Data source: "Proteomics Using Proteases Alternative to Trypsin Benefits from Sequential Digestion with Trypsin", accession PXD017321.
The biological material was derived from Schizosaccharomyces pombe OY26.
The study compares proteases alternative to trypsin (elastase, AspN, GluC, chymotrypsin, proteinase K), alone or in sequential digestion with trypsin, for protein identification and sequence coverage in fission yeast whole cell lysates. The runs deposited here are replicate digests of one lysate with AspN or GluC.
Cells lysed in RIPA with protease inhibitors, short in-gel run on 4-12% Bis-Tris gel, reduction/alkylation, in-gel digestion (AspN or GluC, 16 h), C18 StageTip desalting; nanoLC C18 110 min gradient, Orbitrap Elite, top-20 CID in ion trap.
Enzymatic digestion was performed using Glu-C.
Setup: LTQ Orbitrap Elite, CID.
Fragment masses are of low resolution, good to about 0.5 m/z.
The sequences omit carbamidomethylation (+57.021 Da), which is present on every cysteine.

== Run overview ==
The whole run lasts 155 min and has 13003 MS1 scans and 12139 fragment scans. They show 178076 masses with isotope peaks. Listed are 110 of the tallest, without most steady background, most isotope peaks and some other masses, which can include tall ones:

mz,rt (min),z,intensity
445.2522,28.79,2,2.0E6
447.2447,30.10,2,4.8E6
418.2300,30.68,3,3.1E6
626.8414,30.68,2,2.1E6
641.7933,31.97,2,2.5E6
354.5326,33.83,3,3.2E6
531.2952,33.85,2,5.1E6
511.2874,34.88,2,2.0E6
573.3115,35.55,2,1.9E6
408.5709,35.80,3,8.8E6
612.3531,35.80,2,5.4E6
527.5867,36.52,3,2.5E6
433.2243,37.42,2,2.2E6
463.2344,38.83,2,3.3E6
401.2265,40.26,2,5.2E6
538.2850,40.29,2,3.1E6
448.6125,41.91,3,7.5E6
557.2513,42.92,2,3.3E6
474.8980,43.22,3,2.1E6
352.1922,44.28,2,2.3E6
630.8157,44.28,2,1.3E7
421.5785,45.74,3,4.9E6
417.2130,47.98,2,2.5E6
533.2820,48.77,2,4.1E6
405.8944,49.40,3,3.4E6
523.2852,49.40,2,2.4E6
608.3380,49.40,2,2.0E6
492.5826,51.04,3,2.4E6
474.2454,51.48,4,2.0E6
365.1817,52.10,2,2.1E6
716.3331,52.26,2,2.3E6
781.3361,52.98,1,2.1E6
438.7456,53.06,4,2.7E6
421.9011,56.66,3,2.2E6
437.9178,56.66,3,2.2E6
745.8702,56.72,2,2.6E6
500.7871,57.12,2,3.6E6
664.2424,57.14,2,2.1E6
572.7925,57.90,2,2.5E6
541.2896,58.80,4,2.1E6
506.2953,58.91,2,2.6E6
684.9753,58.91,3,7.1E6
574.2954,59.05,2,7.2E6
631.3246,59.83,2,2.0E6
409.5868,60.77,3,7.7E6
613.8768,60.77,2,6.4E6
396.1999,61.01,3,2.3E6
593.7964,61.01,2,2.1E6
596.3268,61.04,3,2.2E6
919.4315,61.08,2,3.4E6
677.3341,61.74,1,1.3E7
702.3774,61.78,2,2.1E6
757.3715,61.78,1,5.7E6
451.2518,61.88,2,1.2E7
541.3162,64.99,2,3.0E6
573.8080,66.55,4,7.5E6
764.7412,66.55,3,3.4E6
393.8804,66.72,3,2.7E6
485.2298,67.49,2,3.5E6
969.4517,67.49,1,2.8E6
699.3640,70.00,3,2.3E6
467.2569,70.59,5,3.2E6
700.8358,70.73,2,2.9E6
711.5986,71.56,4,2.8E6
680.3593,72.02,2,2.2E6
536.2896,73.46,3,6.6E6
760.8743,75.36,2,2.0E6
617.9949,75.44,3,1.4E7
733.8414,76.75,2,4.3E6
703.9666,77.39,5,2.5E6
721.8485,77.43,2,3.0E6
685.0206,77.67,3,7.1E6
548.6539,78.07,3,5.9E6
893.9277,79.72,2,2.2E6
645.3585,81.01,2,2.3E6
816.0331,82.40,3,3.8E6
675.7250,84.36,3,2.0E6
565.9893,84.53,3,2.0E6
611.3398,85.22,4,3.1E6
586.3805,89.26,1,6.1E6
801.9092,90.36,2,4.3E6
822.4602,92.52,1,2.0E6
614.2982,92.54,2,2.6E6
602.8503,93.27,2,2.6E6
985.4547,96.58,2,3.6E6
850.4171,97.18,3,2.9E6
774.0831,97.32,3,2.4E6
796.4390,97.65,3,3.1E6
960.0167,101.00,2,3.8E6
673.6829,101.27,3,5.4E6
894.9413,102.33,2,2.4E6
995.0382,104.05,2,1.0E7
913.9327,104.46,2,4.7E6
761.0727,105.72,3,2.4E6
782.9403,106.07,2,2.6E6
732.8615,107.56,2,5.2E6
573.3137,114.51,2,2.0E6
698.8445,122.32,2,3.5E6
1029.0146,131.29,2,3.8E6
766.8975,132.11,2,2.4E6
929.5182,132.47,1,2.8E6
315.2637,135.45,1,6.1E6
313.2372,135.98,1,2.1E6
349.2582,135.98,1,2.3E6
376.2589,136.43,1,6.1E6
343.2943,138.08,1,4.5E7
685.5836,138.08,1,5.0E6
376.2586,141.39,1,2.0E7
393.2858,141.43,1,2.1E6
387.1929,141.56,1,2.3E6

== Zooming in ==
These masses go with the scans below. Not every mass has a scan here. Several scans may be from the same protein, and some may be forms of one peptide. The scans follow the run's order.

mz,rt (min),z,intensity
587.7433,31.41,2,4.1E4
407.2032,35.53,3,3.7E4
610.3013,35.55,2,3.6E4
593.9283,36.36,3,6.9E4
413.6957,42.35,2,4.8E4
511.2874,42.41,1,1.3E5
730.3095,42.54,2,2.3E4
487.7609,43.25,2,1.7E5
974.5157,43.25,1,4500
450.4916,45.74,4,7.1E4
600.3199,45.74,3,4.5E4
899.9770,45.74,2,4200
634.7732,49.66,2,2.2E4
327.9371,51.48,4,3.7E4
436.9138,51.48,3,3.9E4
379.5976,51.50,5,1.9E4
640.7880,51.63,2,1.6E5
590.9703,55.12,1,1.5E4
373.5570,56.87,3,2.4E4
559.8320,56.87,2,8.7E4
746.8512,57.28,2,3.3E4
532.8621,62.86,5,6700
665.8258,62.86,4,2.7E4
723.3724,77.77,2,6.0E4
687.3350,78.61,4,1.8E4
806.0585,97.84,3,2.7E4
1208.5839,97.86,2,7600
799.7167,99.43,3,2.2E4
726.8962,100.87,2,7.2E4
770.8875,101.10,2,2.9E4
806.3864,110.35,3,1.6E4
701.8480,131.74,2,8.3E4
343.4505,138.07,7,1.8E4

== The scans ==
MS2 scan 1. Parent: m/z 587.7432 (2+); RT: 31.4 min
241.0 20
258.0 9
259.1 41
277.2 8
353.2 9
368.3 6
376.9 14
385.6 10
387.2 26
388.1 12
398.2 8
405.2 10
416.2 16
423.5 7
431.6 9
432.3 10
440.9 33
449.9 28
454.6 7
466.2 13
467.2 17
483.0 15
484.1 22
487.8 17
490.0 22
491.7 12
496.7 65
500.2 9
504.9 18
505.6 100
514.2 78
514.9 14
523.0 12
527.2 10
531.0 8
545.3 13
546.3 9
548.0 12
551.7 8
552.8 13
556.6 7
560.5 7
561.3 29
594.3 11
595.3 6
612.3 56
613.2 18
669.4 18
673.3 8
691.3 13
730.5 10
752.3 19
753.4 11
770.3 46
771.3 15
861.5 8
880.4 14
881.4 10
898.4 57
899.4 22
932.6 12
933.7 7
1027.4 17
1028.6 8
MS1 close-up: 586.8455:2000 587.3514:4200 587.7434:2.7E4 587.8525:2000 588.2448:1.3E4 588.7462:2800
Proposed peptide: AGHSMQGTQEE [0.99]
Ion assignments: y2-H2O+ at 259.1; y2+ at 277.2; b4+ at 353.2; y3+ at 405.2; b5-H2O+ at 466.2; b5+ at 484.1; b10++ at 514.2; y5-H2O+ at 545.3; b6-H2O+ at 594.3; b6+ at 612.3; b6+ iso1 at 613.2; b7+ at 669.4; y6-H2O+ at 673.3; y6+ at 691.3; b8-H2O+ at 752.3; b8-H2O+ iso1 at 753.4; b8+ at 770.3; b8+ iso1 at 771.3; b9-H2O+ at 880.4; b9+ at 898.4; b9+ iso1 at 899.4; b10+ at 1027.4; b10+ iso1 at 1028.6

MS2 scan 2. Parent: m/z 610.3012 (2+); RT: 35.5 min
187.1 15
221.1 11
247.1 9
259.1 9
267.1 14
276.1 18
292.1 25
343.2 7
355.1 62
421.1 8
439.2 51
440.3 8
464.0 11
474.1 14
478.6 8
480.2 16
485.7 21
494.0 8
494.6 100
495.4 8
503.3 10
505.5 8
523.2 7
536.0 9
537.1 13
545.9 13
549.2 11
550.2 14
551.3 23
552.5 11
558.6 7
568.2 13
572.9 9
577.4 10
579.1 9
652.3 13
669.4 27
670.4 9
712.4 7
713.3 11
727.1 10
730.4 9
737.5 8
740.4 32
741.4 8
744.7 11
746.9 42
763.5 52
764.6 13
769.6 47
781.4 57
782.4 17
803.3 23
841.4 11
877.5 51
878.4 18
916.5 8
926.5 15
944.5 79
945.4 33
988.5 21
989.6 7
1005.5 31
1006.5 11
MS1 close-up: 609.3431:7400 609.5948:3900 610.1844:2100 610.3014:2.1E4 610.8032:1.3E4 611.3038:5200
Proposed peptide: TIQHATEYKE [0.99]
Ion assignments: a2+ at 187.1; y2+ at 276.1; b3+ at 343.2; y3+ at 439.2; y3+ iso1 at 440.3; b4+ at 480.2; y8++ at 503.3; a5+ at 523.2; b5+ at 551.3; y4+ at 568.2; b6+ or y5-NH3+ at 652.3; y5+ at 669.4; y5+ iso1 at 670.4; y6+ at 740.4; y6+ iso1 at 741.4; b7-H2O+ at 763.5; b7-H2O+ iso1 at 764.6; b7+ at 781.4; b7+ iso1 at 782.4; y7+ at 877.5; y7+ iso1 at 878.4; a8+ at 916.5; b8-H2O+ at 926.5; b8+ at 944.5; b8+ iso1 at 945.4; y8-NH3+ at 988.5; y8-NH3+ iso1 at 989.6; y8+ at 1005.5; y8+ iso1 at 1006.5

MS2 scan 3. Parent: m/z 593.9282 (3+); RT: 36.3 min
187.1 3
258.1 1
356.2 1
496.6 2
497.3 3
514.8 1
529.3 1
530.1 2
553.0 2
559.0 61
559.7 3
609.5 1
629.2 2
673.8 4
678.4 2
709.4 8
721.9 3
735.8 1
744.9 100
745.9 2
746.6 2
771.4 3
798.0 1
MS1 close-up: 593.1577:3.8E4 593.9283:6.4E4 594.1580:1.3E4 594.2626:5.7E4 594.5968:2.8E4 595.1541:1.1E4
Proposed peptide: no peptide assigned

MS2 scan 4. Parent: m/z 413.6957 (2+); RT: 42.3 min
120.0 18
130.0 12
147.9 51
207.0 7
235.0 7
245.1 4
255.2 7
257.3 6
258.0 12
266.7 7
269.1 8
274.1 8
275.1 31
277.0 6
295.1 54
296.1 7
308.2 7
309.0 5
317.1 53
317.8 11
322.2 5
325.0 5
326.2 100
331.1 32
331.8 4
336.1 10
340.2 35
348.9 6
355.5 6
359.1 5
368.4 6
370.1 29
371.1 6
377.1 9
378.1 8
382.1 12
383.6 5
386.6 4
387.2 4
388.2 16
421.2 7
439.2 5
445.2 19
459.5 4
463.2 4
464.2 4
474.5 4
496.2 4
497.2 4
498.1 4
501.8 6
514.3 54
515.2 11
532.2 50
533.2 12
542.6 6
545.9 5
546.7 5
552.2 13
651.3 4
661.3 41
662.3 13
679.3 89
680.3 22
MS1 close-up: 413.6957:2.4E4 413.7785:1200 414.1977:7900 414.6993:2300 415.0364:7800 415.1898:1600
Proposed peptide: HHLGSFE [0.99]
Ion assignments: Imm-F at 120.0; y1-H2O+ at 130.0; y1+ at 147.9; b2+ at 275.1; y2-H2O+ at 277.0; y2+ at 295.1; y6-H2O++ at 336.1; b6++ at 340.2; b3-H2O+ at 370.1; b3-H2O+ iso1 at 371.1; y3+ at 382.1; b3+ at 388.2; y4-H2O+ at 421.2; y4+ at 439.2; b4+ at 445.2; b5+ at 532.2; b5+ iso1 at 533.2; y5+ at 552.2; a6+ at 651.3; b6-H2O+ at 661.3; b6-H2O+ iso1 at 662.3; b6+ at 679.3; b6+ iso1 at 680.3

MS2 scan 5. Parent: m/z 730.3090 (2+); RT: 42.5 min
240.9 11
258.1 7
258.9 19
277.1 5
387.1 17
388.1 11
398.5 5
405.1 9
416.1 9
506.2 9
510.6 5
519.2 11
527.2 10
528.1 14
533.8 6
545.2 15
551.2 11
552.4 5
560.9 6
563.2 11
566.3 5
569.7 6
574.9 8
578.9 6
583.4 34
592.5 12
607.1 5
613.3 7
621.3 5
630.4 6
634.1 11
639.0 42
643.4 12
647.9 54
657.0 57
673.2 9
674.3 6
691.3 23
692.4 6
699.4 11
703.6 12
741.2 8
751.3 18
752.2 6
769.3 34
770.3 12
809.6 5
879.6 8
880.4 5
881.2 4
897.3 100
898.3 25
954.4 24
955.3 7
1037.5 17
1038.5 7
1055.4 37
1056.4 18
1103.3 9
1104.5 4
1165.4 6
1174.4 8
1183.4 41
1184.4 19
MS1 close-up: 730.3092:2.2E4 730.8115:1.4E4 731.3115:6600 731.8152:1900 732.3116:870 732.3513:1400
Against scan 1, the neutral mass is about 285.13 Da heavier. Shared peaks include scan 1's y2+, y3+ and y6+. Shifted by that mass: scan 1's b5+ to 769.3 (b8+ here), b6+ to 897.3 (b9+ here), b7+ to 954.4 (b10+ here), b8+ to 1055.4 (b11+ here), b9+ to 1183.4 (b12+ here).
Proposed peptide: GVEAGHSMQGTQEE [0.99]
Ion assignments: a3+ at 258.1; y2+ at 277.1; y3-H2O+ at 387.1; y3+ at 405.1; y4+ at 506.2; y5-H2O+ at 545.2; b6+ at 551.2; y5+ at 563.2; b7-NH3+ at 621.3; y12-H2O++ at 643.4; b13++ at 657.0; y6-H2O+ at 673.2; y6+ at 691.3; y6+ iso1 at 692.4; b8-H2O+ at 751.3; b8-H2O+ iso1 at 752.2; b8+ at 769.3; b8+ iso1 at 770.3; b9+ at 897.3; b9+ iso1 at 898.3; b10+ at 954.4; b10+ iso1 at 955.3; b11-H2O+ at 1037.5; b11-H2O+ iso1 at 1038.5; b11+ at 1055.4; b11+ iso1 at 1056.4; y10+ at 1103.3; b12-H2O+ at 1165.4; y11+ at 1174.4; b12+ at 1183.4; b12+ iso1 at 1184.4

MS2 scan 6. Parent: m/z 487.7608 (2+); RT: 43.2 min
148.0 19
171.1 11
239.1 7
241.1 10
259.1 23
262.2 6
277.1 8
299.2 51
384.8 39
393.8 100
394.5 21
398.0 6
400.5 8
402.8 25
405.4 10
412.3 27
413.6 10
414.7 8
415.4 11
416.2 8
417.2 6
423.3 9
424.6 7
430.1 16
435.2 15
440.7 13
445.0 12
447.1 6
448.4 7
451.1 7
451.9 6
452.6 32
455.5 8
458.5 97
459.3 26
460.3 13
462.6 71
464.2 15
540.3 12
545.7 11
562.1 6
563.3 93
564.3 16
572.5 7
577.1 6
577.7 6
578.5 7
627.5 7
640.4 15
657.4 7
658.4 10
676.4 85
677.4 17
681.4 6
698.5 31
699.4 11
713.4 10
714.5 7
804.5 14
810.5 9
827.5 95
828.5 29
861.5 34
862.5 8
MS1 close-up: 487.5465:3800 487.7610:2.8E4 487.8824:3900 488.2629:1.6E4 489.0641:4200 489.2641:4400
Proposed peptide: LGQIKSAEE [0.99]
Ion assignments: y1+ at 148.0; b2+ at 171.1; y2+ at 277.1; b3+ at 299.2; y7++ at 402.8; b4+ at 412.3; y4+ at 435.2; b5+ at 540.3; y5+ at 563.3; y5+ iso1 at 564.3; b6+ at 627.5; y6-H2O+ at 658.4; y6+ at 676.4; y6+ iso1 at 677.4; b7-NH3+ at 681.4; b7+ at 698.5; b7+ iso1 at 699.4; y7+ at 804.5; b8-NH3+ at 810.5; b8+ at 827.5; b8+ iso1 at 828.5; y8+ at 861.5; y8+ iso1 at 862.5

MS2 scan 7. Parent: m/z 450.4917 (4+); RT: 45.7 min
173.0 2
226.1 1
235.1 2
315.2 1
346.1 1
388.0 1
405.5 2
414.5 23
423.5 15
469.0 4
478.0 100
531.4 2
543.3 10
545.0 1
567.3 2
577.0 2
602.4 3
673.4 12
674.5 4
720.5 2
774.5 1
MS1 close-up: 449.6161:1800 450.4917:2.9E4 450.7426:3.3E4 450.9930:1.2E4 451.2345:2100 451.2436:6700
Proposed peptide: ATAAVTSKDPHFQKVAQ [0.90]
Ion assignments: b2+ at 173.0; b4+ at 315.2; b9-H2O++ at 414.5; b9++ at 423.5; y8-H2O++ at 469.0; y8++ at 478.0; y15+++ at 543.3; b7+ at 602.4; y6+ at 720.5

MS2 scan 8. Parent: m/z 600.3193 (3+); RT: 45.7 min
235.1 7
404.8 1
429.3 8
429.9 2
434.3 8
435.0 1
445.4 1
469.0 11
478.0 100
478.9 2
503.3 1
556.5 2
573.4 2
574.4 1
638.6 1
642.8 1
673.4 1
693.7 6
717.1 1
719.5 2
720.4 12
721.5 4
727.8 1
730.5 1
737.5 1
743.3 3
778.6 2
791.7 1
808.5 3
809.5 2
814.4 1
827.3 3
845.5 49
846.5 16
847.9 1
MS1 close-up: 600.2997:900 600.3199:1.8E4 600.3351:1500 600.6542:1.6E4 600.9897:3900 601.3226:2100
Proposed peptide: ATAAVTSKDPHFQKVAQ [0.99]
Ion assignments: y7++ or y11+++ at 429.3; y8-H2O++ at 469.0; y8++ at 478.0; y5+ at 573.4; y5+ iso1 at 574.4; y12++ at 693.7; y6+ at 720.4; y6+ iso1 at 721.5; y13++ at 743.3; b9+ at 845.5; b9+ iso1 at 846.5

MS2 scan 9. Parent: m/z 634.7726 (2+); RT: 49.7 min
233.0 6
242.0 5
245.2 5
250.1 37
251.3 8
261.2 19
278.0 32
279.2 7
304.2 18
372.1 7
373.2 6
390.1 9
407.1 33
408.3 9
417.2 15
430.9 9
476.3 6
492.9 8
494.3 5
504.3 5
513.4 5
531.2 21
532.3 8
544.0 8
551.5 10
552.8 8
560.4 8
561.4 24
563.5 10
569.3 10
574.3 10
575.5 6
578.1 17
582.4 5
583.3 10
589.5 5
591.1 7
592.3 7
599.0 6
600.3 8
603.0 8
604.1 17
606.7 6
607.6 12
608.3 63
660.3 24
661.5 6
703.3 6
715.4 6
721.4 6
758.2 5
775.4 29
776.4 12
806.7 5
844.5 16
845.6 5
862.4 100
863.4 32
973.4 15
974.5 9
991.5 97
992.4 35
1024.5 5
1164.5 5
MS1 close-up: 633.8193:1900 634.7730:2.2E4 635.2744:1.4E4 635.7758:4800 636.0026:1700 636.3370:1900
Proposed peptide: NYESDENLRE [0.99]
Ion assignments: a2+ at 250.1; b2-NH3+ at 261.2; b2+ at 278.0; y2+ at 304.2; b3-NH3+ at 390.1; b3+ at 407.1; b3+ iso1 at 408.3; y3+ at 417.2; b4-H2O+ at 476.3; b4+ at 494.3; y4-H2O+ at 513.4; y4+ at 531.2; y4+ iso1 at 532.3; b9++ at 561.4; y9++ at 578.1; b5-H2O+ at 591.1; y5+ at 660.3; y5+ iso1 at 661.5; y6+ at 775.4; y6+ iso1 at 776.4; y7-H2O+ at 844.5; y7-H2O+ iso1 at 845.6; y7+ at 862.4; y7+ iso1 at 863.4; y8-H2O+ at 973.4; y8-H2O+ iso1 at 974.5; y8+ at 991.5; y8+ iso1 at 992.4

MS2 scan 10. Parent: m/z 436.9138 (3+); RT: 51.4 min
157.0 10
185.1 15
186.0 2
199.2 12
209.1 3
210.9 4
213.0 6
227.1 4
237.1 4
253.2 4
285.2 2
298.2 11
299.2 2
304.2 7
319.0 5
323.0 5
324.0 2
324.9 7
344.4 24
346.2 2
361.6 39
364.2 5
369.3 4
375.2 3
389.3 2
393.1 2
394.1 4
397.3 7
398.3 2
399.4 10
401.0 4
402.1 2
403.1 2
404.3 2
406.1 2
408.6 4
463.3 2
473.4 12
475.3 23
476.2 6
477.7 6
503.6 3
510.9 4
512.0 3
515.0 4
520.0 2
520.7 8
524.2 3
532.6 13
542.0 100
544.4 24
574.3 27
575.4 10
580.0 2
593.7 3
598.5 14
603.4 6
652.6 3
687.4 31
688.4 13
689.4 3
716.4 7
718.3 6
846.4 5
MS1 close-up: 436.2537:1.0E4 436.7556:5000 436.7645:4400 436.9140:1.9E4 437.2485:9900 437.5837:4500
Proposed peptide: IIHVKDALDRE [0.99]
Ion assignments: a2+ at 199.2; b2+ at 227.1; y2+ at 304.2; y9+++ at 361.6; b3+ at 364.2; y10+++ at 399.4; b4+ at 463.3; y8++ at 473.4; y9++ at 542.0; y10++ at 598.5; y5+ at 603.4; y6+ at 718.3; y7+ at 846.4

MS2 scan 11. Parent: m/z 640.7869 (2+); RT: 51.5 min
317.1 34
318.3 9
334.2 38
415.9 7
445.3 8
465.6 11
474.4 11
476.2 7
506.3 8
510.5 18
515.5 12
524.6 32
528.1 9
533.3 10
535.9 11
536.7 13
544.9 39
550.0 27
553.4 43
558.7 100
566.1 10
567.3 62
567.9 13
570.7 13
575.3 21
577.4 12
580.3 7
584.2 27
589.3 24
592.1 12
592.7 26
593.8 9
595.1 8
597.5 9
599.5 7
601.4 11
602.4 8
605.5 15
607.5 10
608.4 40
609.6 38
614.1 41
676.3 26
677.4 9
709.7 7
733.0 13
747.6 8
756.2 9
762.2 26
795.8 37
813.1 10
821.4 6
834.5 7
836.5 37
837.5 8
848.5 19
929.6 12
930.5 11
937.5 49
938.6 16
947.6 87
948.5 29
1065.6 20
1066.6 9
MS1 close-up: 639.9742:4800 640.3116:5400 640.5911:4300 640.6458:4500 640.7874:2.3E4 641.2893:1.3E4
Proposed peptide: NTQTCSRVWE [0.99]
Ion assignments: y2+ at 334.2; b4+ at 445.3; y8++ at 533.3; y4+ at 589.3; y5+ at 676.3; y5+ iso1 at 677.4; y6+ at 836.5; y6+ iso1 at 837.5; b7+ at 848.5; y7+ at 937.5; y7+ iso1 at 938.6; b8+ at 947.6; b8+ iso1 at 948.5; y8+ at 1065.6; y8+ iso1 at 1066.6

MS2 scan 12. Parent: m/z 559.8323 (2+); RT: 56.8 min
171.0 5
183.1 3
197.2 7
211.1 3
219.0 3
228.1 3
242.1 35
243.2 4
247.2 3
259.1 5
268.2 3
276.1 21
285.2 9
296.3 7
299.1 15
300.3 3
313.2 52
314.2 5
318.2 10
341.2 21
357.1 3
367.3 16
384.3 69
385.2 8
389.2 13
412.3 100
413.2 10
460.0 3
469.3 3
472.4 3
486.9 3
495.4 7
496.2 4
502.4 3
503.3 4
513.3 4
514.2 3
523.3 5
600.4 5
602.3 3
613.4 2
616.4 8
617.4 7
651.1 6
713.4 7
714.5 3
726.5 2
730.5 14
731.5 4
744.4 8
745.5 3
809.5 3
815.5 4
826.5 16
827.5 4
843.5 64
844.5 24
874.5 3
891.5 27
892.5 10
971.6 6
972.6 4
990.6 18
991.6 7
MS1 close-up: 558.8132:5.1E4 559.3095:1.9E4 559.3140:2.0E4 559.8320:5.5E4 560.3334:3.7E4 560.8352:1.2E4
Proposed peptide: KVFNQLIKE [0.99]
Ion assignments: b2+ at 228.1; y2+ at 276.1; y3+ at 389.2; b4-NH3+ at 472.4; y4+ at 502.4; b5-NH3+ at 600.4; y5-NH3+ at 613.4; b6-NH3+ at 713.4; b6-NH3+ iso1 at 714.5; y6-H2O+ at 726.5; b6+ at 730.5; b6+ iso1 at 731.5; y6+ at 744.4; y6+ iso1 at 745.5; a7+ at 815.5; b7-NH3+ at 826.5; b7-NH3+ iso1 at 827.5; b7+ at 843.5; b7+ iso1 at 844.5; y7-NH3+ at 874.5; y7+ at 891.5; y7+ iso1 at 892.5; b8+ at 971.6; y8+ at 990.6; y8+ iso1 at 991.6

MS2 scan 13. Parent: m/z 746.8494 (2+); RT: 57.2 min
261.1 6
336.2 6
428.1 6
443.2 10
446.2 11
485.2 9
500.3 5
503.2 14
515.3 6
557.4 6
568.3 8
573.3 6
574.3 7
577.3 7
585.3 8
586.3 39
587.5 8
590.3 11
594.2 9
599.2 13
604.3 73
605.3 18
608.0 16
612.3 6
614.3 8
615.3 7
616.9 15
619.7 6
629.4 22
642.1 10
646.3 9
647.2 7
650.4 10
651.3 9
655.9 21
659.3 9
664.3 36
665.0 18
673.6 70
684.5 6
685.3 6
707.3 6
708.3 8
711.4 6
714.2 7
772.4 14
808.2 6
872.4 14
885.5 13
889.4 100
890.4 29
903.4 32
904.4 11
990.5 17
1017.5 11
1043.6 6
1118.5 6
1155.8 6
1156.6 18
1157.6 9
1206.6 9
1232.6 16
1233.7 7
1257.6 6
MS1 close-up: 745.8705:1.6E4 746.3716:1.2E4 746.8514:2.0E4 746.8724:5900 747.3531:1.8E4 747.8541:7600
Proposed peptide: SAKSETPAMNTNIE [0.99]
Ion assignments: y2+ at 261.1; b5-H2O+ at 485.2; b5+ at 503.2; y5-NH3+ at 573.3; b6-H2O+ at 586.3; y5+ at 590.3; b6+ at 604.3; b6+ iso1 at 605.3; b12++ at 616.9; b13-H2O++ at 664.3; b13++ at 673.6; b7-NH3+ at 684.5; b8+ at 772.4; y8-NH3+ at 872.4; b9-H2O+ at 885.5; y8+ at 889.4; y8+ iso1 at 890.4; b9+ at 903.4; b9+ iso1 at 904.4; y9+ at 990.5; b10+ at 1017.5; b11+ at 1118.5; y11+ at 1206.6; b12+ at 1232.6; b12+ iso1 at 1233.7

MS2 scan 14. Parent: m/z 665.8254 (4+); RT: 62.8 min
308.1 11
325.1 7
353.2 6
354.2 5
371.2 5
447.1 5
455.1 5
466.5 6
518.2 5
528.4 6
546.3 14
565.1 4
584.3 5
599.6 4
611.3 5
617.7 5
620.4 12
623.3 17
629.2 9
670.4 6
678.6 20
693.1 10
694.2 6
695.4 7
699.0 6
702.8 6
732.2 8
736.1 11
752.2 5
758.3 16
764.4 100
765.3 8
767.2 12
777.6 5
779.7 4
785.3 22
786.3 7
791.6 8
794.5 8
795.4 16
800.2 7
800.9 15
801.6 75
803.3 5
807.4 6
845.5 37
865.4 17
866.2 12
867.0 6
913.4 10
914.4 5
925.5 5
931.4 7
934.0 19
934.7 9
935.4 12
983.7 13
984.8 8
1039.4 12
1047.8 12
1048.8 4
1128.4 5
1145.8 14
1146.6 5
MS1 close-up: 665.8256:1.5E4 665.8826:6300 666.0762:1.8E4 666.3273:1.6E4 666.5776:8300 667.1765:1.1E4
Proposed peptide: KLEPVQVHMQDVQNTKDSKFCE [0.99]
Ion assignments: y2+ at 308.1; b3-H2O+ at 353.2; b3+ at 371.2; y3+ at 455.1; y15+++ at 623.3; y5+ at 670.4; y11++ at 678.6; b6+ at 695.4; b12++ at 702.8; y12++ or b19+++ at 736.1; y19+++ at 764.4; b13++ at 767.2; y6+ at 785.3; y6+ iso1 at 786.3; b7+ at 794.5; y14++ or b15-H2O++ at 865.4; y7+ at 913.4; b8+ at 931.4; y15++ at 934.0; y16++ at 983.7; b18++ at 1039.4; y17++ at 1047.8; y9+ at 1128.4; y19++ at 1145.8

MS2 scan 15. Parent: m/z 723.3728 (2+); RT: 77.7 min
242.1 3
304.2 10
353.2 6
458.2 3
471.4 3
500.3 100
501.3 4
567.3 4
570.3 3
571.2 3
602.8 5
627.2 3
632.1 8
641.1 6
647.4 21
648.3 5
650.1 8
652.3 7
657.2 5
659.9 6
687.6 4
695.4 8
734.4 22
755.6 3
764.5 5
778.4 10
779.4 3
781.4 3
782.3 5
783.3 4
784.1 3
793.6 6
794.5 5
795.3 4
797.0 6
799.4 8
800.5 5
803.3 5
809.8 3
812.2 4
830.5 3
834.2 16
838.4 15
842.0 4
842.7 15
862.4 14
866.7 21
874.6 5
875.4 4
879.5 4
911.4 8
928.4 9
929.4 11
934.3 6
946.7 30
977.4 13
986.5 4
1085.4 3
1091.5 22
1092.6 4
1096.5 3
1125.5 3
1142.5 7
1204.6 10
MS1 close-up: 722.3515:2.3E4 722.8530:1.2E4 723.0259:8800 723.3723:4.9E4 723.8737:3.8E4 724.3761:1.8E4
Proposed peptide: AAVLNDQSFPVRE [0.99]
Ion assignments: b3+ at 242.1; y2+ at 304.2; y4+ at 500.3; y4+ iso1 at 501.3; b6-NH3+ at 567.3; y10++ at 602.8; y5+ at 647.4; y5+ iso1 at 648.3; b7-NH3+ at 695.4; y6+ at 734.4; b8-H2O+ at 781.4; b8-NH3+ at 782.3; b8+ at 799.4; b8+ iso1 at 800.5; y7+ at 862.4; b9-H2O+ at 928.4; b9-NH3+ at 929.4; b9+ at 946.7; y8+ at 977.4; y9+ at 1091.5; y9+ iso1 at 1092.6; b11-NH3+ at 1125.5; b11+ at 1142.5; y10+ at 1204.6

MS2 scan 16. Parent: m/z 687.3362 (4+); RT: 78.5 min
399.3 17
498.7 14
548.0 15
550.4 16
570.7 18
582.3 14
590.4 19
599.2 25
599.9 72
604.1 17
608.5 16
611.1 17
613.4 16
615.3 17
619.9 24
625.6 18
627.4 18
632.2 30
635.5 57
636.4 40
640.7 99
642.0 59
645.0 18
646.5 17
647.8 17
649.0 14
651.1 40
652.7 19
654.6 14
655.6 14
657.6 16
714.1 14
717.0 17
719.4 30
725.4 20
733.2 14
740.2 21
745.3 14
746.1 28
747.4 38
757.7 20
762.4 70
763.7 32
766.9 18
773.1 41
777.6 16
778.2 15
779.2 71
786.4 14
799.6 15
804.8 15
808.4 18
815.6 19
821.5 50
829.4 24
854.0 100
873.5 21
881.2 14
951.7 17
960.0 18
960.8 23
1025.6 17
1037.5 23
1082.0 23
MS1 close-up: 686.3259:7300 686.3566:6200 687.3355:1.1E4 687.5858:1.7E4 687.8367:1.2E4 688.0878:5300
Proposed peptide: TSPKGIIMSAVRNHGCFQYSLHNE [0.99]
Ion assignments: y3+ at 399.3; y5+ at 599.2; y16+++ at 640.7; b14++ at 747.4; y6+ at 762.4; y21+++ at 821.5; y14++ at 881.2; y16++ at 960.0; y17++ at 1025.6; y8+ at 1037.5; y18++ at 1082.0

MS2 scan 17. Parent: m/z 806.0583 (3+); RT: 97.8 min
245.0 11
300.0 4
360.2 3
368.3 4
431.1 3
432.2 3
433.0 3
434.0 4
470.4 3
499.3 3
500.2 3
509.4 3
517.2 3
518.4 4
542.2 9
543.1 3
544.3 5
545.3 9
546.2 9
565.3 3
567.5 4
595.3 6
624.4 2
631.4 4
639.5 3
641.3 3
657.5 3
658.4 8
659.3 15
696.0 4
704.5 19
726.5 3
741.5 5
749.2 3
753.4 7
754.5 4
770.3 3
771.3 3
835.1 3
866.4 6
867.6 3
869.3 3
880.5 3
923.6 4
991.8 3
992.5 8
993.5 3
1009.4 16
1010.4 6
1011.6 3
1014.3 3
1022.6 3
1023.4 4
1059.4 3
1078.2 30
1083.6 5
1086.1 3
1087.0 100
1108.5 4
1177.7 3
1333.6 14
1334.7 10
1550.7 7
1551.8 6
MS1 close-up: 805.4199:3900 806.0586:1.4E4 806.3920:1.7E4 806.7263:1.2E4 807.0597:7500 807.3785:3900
Proposed peptide: NGKPVVSAIGCPNLPYDFNQPE [0.90]
Ion assignments: y2+ at 245.0; b3+ at 300.0; b11++ at 542.2; b6+ at 595.3; y11-H2O++ at 658.4; b14++ at 704.5; y6+ at 749.2; b9+ at 866.4; b9+ iso1 at 867.6; b10+ at 923.6; y8-NH3+ at 992.5; y8-NH3+ iso1 at 993.5; y8+ at 1009.4; y8+ iso1 at 1010.4; b19++ at 1022.6; b20-NH3++ at 1078.2; b11+ at 1083.6; b20++ at 1087.0; y11+ at 1333.6; y11+ iso1 at 1334.7; y13+ at 1550.7; y13+ iso1 at 1551.8

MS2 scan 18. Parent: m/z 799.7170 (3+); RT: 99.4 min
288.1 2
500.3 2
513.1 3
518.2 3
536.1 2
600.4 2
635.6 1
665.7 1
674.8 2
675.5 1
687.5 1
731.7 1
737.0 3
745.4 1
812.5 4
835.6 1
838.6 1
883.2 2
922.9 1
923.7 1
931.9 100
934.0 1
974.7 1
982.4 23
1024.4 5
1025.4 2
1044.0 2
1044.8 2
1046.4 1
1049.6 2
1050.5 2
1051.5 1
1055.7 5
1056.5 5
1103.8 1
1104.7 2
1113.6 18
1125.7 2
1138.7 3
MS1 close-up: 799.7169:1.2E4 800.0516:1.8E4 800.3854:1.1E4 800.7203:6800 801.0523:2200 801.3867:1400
Proposed peptide: TADFTPFRIPINPDERSEYE [0.99]
Ion assignments: b5-H2O+ at 518.2; b5+ at 536.1; y11++ at 674.8; y6+ at 812.5; y14++ at 883.2; y15++ at 931.9; y16++ at 982.4; y8+ at 1024.4; y8+ iso1 at 1025.4; b9+ at 1049.6; y17++ at 1055.7; b19++ at 1125.7; y9+ at 1138.7

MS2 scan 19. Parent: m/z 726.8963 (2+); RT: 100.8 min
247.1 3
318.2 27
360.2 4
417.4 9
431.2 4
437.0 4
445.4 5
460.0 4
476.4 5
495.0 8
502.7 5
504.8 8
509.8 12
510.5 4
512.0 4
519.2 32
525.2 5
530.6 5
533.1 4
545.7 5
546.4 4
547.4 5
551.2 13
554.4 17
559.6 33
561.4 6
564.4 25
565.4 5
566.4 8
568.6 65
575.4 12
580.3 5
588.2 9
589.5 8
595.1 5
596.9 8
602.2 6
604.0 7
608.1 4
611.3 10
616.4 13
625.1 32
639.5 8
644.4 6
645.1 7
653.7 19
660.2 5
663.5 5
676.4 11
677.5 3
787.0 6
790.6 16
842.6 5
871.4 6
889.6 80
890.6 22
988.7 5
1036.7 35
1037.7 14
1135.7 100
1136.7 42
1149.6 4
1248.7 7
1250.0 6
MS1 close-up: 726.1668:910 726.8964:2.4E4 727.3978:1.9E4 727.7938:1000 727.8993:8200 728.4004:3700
Proposed peptide: FATRLSNVFVIGE [0.99]
Ion assignments: y3+ at 318.2; y4+ at 417.4; b4+ at 476.4; b9++ at 519.2; y5-H2O+ at 546.4; b10-H2O++ at 559.6; a5+ at 561.4; y5+ at 564.4; y5+ iso1 at 565.4; b10++ at 568.6; b5+ at 589.5; b11++ at 625.1; y12++ or b12++ at 653.7; y6+ at 663.5; b6+ at 676.4; b6+ iso1 at 677.5; b7+ at 790.6; b8+ at 889.6; b8+ iso1 at 890.6; b9+ at 1036.7; b9+ iso1 at 1037.7; b10+ at 1135.7; b10+ iso1 at 1136.7; b11+ at 1248.7

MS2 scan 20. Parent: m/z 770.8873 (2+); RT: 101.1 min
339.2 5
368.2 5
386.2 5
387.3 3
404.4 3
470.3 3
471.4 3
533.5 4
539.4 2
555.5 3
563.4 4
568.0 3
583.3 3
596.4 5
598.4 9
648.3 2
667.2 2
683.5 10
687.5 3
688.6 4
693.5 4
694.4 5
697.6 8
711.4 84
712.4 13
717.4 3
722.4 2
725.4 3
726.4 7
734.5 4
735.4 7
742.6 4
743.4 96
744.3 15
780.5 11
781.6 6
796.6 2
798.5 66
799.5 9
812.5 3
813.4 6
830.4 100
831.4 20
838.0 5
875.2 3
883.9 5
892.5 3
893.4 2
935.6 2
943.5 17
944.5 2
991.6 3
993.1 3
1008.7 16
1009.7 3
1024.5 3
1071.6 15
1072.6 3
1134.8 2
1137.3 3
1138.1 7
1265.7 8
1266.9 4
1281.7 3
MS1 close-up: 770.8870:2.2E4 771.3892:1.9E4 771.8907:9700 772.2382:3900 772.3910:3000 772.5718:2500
Proposed peptide: MQPLQLSPIEQQE [0.99]
Ion assignments: b3-H2O+ at 339.2; y3-H2O+ at 386.2; y3+ at 404.4; b4+ at 470.3; b5+ at 598.4; a6+ at 683.5; b6-H2O+ at 693.5; b6-NH3+ at 694.4; b6+ at 711.4; b6+ iso1 at 712.4; y6-H2O+ at 725.4; y6-NH3+ at 726.4; y6+ at 743.4; y6+ iso1 at 744.3; b7-H2O+ at 780.5; b7-H2O+ iso1 at 781.6; b7+ at 798.5; b7+ iso1 at 799.5; y7-H2O+ at 812.5; y7-NH3+ at 813.4; y7+ at 830.4; y7+ iso1 at 831.4; y8+ at 943.5; y8+ iso1 at 944.5; b9-NH3+ at 991.6; b9+ at 1008.7; b9+ iso1 at 1009.7; y9+ at 1071.6; y9+ iso1 at 1072.6; b11+ at 1265.7; y11+ at 1281.7

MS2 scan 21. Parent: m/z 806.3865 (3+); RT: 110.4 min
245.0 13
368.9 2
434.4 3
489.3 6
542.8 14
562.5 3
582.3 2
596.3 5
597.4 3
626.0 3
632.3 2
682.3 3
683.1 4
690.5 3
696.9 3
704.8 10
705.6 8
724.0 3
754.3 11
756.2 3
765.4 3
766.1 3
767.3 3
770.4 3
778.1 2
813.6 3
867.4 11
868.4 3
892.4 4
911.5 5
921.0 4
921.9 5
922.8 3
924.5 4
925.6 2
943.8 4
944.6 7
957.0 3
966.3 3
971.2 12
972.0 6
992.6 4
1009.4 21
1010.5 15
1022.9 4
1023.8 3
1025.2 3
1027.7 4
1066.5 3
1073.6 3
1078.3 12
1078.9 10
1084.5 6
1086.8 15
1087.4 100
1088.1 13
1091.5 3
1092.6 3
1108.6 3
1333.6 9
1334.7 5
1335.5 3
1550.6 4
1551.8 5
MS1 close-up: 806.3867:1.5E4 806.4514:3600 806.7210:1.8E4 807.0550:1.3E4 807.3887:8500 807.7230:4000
Compared with scan 17, the neutral mass is about 0.98 Da heavier. The peaks in common include scan 17's b14++, b20++, y2+, y8+, y11+ and y13+.
Proposed peptide: N(deam)GKPVVSAIGCPNLPYDFNQPE [0.90]
Ion assignments: y2+ at 245.0; b9++ at 434.4; b11++ at 542.8; b6+ at 596.3; b14++ at 704.8; b8+ at 754.3; b9+ at 867.4; b9+ iso1 at 868.4; b17++ at 892.4; b10+ at 924.5; b10+ iso1 at 925.6; y8+ at 1009.4; y8+ iso1 at 1010.5; b20-NH3++ at 1078.9; b11+ at 1084.5; b20++ at 1087.4; y11+ at 1333.6; y11+ iso1 at 1334.7; y13+ at 1550.6

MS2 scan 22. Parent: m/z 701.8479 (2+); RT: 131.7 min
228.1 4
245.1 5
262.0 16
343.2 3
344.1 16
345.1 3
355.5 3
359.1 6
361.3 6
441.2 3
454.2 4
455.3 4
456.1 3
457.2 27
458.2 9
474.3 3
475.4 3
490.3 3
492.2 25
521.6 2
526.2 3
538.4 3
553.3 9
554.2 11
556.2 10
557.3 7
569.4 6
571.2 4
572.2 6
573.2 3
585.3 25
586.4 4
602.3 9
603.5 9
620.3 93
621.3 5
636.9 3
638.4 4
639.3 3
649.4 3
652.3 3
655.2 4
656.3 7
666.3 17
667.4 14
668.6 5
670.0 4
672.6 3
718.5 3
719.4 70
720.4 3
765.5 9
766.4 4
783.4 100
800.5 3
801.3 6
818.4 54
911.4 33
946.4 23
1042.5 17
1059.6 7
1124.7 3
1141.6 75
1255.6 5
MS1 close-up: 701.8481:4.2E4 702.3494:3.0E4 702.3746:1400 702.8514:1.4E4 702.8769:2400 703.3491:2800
Proposed peptide: DDLLQVVQMVNE [0.99]
Ion assignments: y2-NH3+ at 245.1; y2+ at 262.0; y3-H2O+ at 343.2; b3+ at 344.1; y3+ at 361.3; b4+ at 457.2; b4+ iso1 at 458.2; y4+ at 492.2; b5+ at 585.3; b5+ iso1 at 586.4; y5-H2O+ at 602.3; y5+ at 620.3; y5+ iso1 at 621.3; a6+ at 656.3; b6-H2O+ at 666.3; y6+ at 719.4; y6+ iso1 at 720.4; b7-H2O+ at 765.5; b7+ at 783.4; y7-NH3+ at 801.3; y7+ at 818.4; b8+ at 911.4; y8+ at 946.4; b9+ at 1042.5; y9+ at 1059.6; b10+ at 1141.6; b11+ at 1255.6

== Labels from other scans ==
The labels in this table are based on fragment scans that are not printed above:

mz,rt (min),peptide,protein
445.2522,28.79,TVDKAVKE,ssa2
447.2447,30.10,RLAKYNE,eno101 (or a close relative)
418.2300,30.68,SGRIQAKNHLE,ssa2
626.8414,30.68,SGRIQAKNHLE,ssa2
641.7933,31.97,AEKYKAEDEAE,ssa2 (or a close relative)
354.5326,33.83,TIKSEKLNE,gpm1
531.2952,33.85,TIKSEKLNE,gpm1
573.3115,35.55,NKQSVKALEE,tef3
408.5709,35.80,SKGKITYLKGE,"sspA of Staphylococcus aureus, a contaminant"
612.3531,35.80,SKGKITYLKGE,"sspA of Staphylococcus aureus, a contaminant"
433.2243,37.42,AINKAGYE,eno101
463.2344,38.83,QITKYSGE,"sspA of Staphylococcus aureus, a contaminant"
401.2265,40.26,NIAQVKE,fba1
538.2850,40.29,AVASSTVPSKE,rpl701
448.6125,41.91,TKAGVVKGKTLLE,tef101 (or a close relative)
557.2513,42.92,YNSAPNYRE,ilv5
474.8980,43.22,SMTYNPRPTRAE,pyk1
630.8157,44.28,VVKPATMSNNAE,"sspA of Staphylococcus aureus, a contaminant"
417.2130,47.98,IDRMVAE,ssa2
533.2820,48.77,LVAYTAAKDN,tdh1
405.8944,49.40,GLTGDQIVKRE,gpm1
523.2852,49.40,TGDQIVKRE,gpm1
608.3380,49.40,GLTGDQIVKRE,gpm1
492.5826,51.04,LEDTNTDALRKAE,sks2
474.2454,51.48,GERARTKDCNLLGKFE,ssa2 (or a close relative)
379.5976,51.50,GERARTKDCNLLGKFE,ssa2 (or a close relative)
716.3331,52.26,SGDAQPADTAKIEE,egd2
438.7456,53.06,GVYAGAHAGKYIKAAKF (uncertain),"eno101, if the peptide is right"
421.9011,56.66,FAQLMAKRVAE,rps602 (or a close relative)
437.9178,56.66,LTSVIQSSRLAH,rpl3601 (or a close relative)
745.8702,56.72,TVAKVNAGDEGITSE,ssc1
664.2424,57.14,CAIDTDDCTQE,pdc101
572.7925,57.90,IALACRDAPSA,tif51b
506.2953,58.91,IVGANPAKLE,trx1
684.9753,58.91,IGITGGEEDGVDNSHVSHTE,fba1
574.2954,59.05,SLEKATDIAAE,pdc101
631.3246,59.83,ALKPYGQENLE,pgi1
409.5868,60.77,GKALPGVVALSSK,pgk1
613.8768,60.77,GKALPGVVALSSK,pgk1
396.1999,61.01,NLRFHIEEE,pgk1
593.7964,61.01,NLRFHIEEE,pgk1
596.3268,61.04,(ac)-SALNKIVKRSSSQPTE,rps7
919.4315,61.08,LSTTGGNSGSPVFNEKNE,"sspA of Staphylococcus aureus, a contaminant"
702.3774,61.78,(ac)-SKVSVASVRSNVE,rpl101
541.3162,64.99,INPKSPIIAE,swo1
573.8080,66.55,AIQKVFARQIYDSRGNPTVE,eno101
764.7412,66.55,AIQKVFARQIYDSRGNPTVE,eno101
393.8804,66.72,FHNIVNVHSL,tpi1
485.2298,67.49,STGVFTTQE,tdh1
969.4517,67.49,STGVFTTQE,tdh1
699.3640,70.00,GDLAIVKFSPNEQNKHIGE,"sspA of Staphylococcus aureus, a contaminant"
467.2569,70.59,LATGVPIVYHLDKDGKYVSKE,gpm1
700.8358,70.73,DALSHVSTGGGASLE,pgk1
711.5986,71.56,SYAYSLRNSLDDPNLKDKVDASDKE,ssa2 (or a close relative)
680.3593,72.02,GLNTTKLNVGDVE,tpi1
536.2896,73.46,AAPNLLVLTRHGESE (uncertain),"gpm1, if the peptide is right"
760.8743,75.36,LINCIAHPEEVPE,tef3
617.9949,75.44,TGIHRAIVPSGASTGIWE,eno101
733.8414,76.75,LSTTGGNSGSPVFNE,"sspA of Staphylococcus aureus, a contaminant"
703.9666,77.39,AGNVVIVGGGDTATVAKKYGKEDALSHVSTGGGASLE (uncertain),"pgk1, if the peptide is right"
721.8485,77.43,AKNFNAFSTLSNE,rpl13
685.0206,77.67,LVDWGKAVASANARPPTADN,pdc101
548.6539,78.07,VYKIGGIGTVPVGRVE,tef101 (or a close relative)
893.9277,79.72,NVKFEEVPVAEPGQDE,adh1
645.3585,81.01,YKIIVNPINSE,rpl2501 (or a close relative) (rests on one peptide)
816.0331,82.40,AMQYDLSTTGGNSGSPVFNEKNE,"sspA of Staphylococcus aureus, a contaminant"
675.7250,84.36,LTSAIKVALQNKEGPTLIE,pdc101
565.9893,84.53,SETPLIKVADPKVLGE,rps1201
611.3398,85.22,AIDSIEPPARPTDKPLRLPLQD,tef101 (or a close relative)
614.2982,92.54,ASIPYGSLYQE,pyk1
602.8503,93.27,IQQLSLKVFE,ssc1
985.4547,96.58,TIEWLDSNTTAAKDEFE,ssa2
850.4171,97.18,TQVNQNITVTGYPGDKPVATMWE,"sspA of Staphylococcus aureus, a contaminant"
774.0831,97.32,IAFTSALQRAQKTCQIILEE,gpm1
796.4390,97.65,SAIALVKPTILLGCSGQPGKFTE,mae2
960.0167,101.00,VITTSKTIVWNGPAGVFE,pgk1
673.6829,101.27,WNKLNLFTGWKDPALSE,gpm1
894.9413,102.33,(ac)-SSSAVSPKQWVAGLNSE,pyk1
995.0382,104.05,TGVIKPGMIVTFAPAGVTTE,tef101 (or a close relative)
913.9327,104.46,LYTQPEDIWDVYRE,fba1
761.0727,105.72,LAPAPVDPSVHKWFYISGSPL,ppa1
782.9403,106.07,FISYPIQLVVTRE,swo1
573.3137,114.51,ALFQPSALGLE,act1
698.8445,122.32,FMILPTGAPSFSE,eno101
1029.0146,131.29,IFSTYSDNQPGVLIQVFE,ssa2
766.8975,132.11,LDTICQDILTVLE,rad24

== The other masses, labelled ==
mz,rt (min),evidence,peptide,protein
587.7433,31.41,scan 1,AGHSMQGTQEE,tol1
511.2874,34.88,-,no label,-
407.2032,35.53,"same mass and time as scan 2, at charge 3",TIQHATEYKE,tol1
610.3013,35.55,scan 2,TIQHATEYKE,tol1
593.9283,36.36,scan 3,no label,-
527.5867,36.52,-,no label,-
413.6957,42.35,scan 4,HHLGSFE,rps402 (or a close relative)
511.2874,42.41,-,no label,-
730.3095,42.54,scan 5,GVEAGHSMQGTQEE,tol1
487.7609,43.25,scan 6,LGQIKSAEE,tol1
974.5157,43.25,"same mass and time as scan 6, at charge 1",LGQIKSAEE,tol1
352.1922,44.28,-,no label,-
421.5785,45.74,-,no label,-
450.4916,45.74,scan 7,ATAAVTSKDPHFQKVAQ,tol1
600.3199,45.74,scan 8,ATAAVTSKDPHFQKVAQ,tol1
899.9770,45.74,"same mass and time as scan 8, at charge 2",ATAAVTSKDPHFQKVAQ,tol1
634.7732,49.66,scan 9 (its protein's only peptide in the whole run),NYESDENLRE,utr4 (rests on one peptide)
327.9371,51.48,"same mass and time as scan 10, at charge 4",IIHVKDALDRE,rps402 (or a close relative)
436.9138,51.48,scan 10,IIHVKDALDRE,rps402 (or a close relative)
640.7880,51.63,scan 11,NTQTCSRVWE,tol1
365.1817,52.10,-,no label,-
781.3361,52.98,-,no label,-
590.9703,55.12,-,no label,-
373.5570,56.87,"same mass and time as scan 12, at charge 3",KVFNQLIKE,tol1
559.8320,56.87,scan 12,KVFNQLIKE,tol1
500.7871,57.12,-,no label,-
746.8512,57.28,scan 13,SAKSETPAMNTNIE,ucp8
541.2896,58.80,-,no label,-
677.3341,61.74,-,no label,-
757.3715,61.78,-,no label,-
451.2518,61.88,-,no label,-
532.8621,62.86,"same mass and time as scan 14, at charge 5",KLEPVQVHMQDVQNTKDSKFCE,tol1
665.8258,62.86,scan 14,KLEPVQVHMQDVQNTKDSKFCE,tol1
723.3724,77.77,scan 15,AAVLNDQSFPVRE,tfg3
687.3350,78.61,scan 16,TSPKGIIMSAVRNHGCFQYSLHNE,tol1
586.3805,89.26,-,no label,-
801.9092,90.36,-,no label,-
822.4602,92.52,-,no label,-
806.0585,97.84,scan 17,NGKPVVSAIGCPNLPYDFNQPE,tol1
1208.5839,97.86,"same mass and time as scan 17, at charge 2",NGKPVVSAIGCPNLPYDFNQPE,tol1
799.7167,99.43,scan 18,TADFTPFRIPINPDERSEYE,ucp8
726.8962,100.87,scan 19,FATRLSNVFVIGE,rps402 (or a close relative)
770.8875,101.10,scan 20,MQPLQLSPIEQQE,ucp8
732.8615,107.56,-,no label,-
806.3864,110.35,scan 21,N(deam)GKPVVSAIGCPNLPYDFNQPE,tol1
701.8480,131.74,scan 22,DDLLQVVQMVNE,tfg3
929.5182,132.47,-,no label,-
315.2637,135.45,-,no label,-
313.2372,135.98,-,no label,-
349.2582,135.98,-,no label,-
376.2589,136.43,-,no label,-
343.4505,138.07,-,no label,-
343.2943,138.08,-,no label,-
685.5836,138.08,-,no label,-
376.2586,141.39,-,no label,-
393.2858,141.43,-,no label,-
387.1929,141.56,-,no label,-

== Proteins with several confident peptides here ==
- Scans 1, 2, 5, 6, 7, 8, 11, 12, 14, 16, 17 and 21: 10 peptides of 3'(2'),5'-bisphosphate nucleotidase (tol1, O94505). These scans cover residues 23-31, 82-91, 96-114, 159-240 and 337-353 of its 353 residues.
- Scans 4, 10 and 19: 3 peptides of Small ribosomal subunit protein eS4B (rps402, Q9USW5). These scans cover residues 200-230 of its 262 residues. Each could also come from a close relative.
- Scans 13, 18 and 20: 3 peptides of UBA domain-containing protein 8 (ucp8, O94685). These scans cover residues 1-13, 115-134 and 221-234 of its 829 residues.
- Scans 15 and 22: 2 peptides of Transcription initiation factor TFIID subunit 14 (tfg3, O94436). These scans cover residues 22-34 and 188-199 of its 241 residues.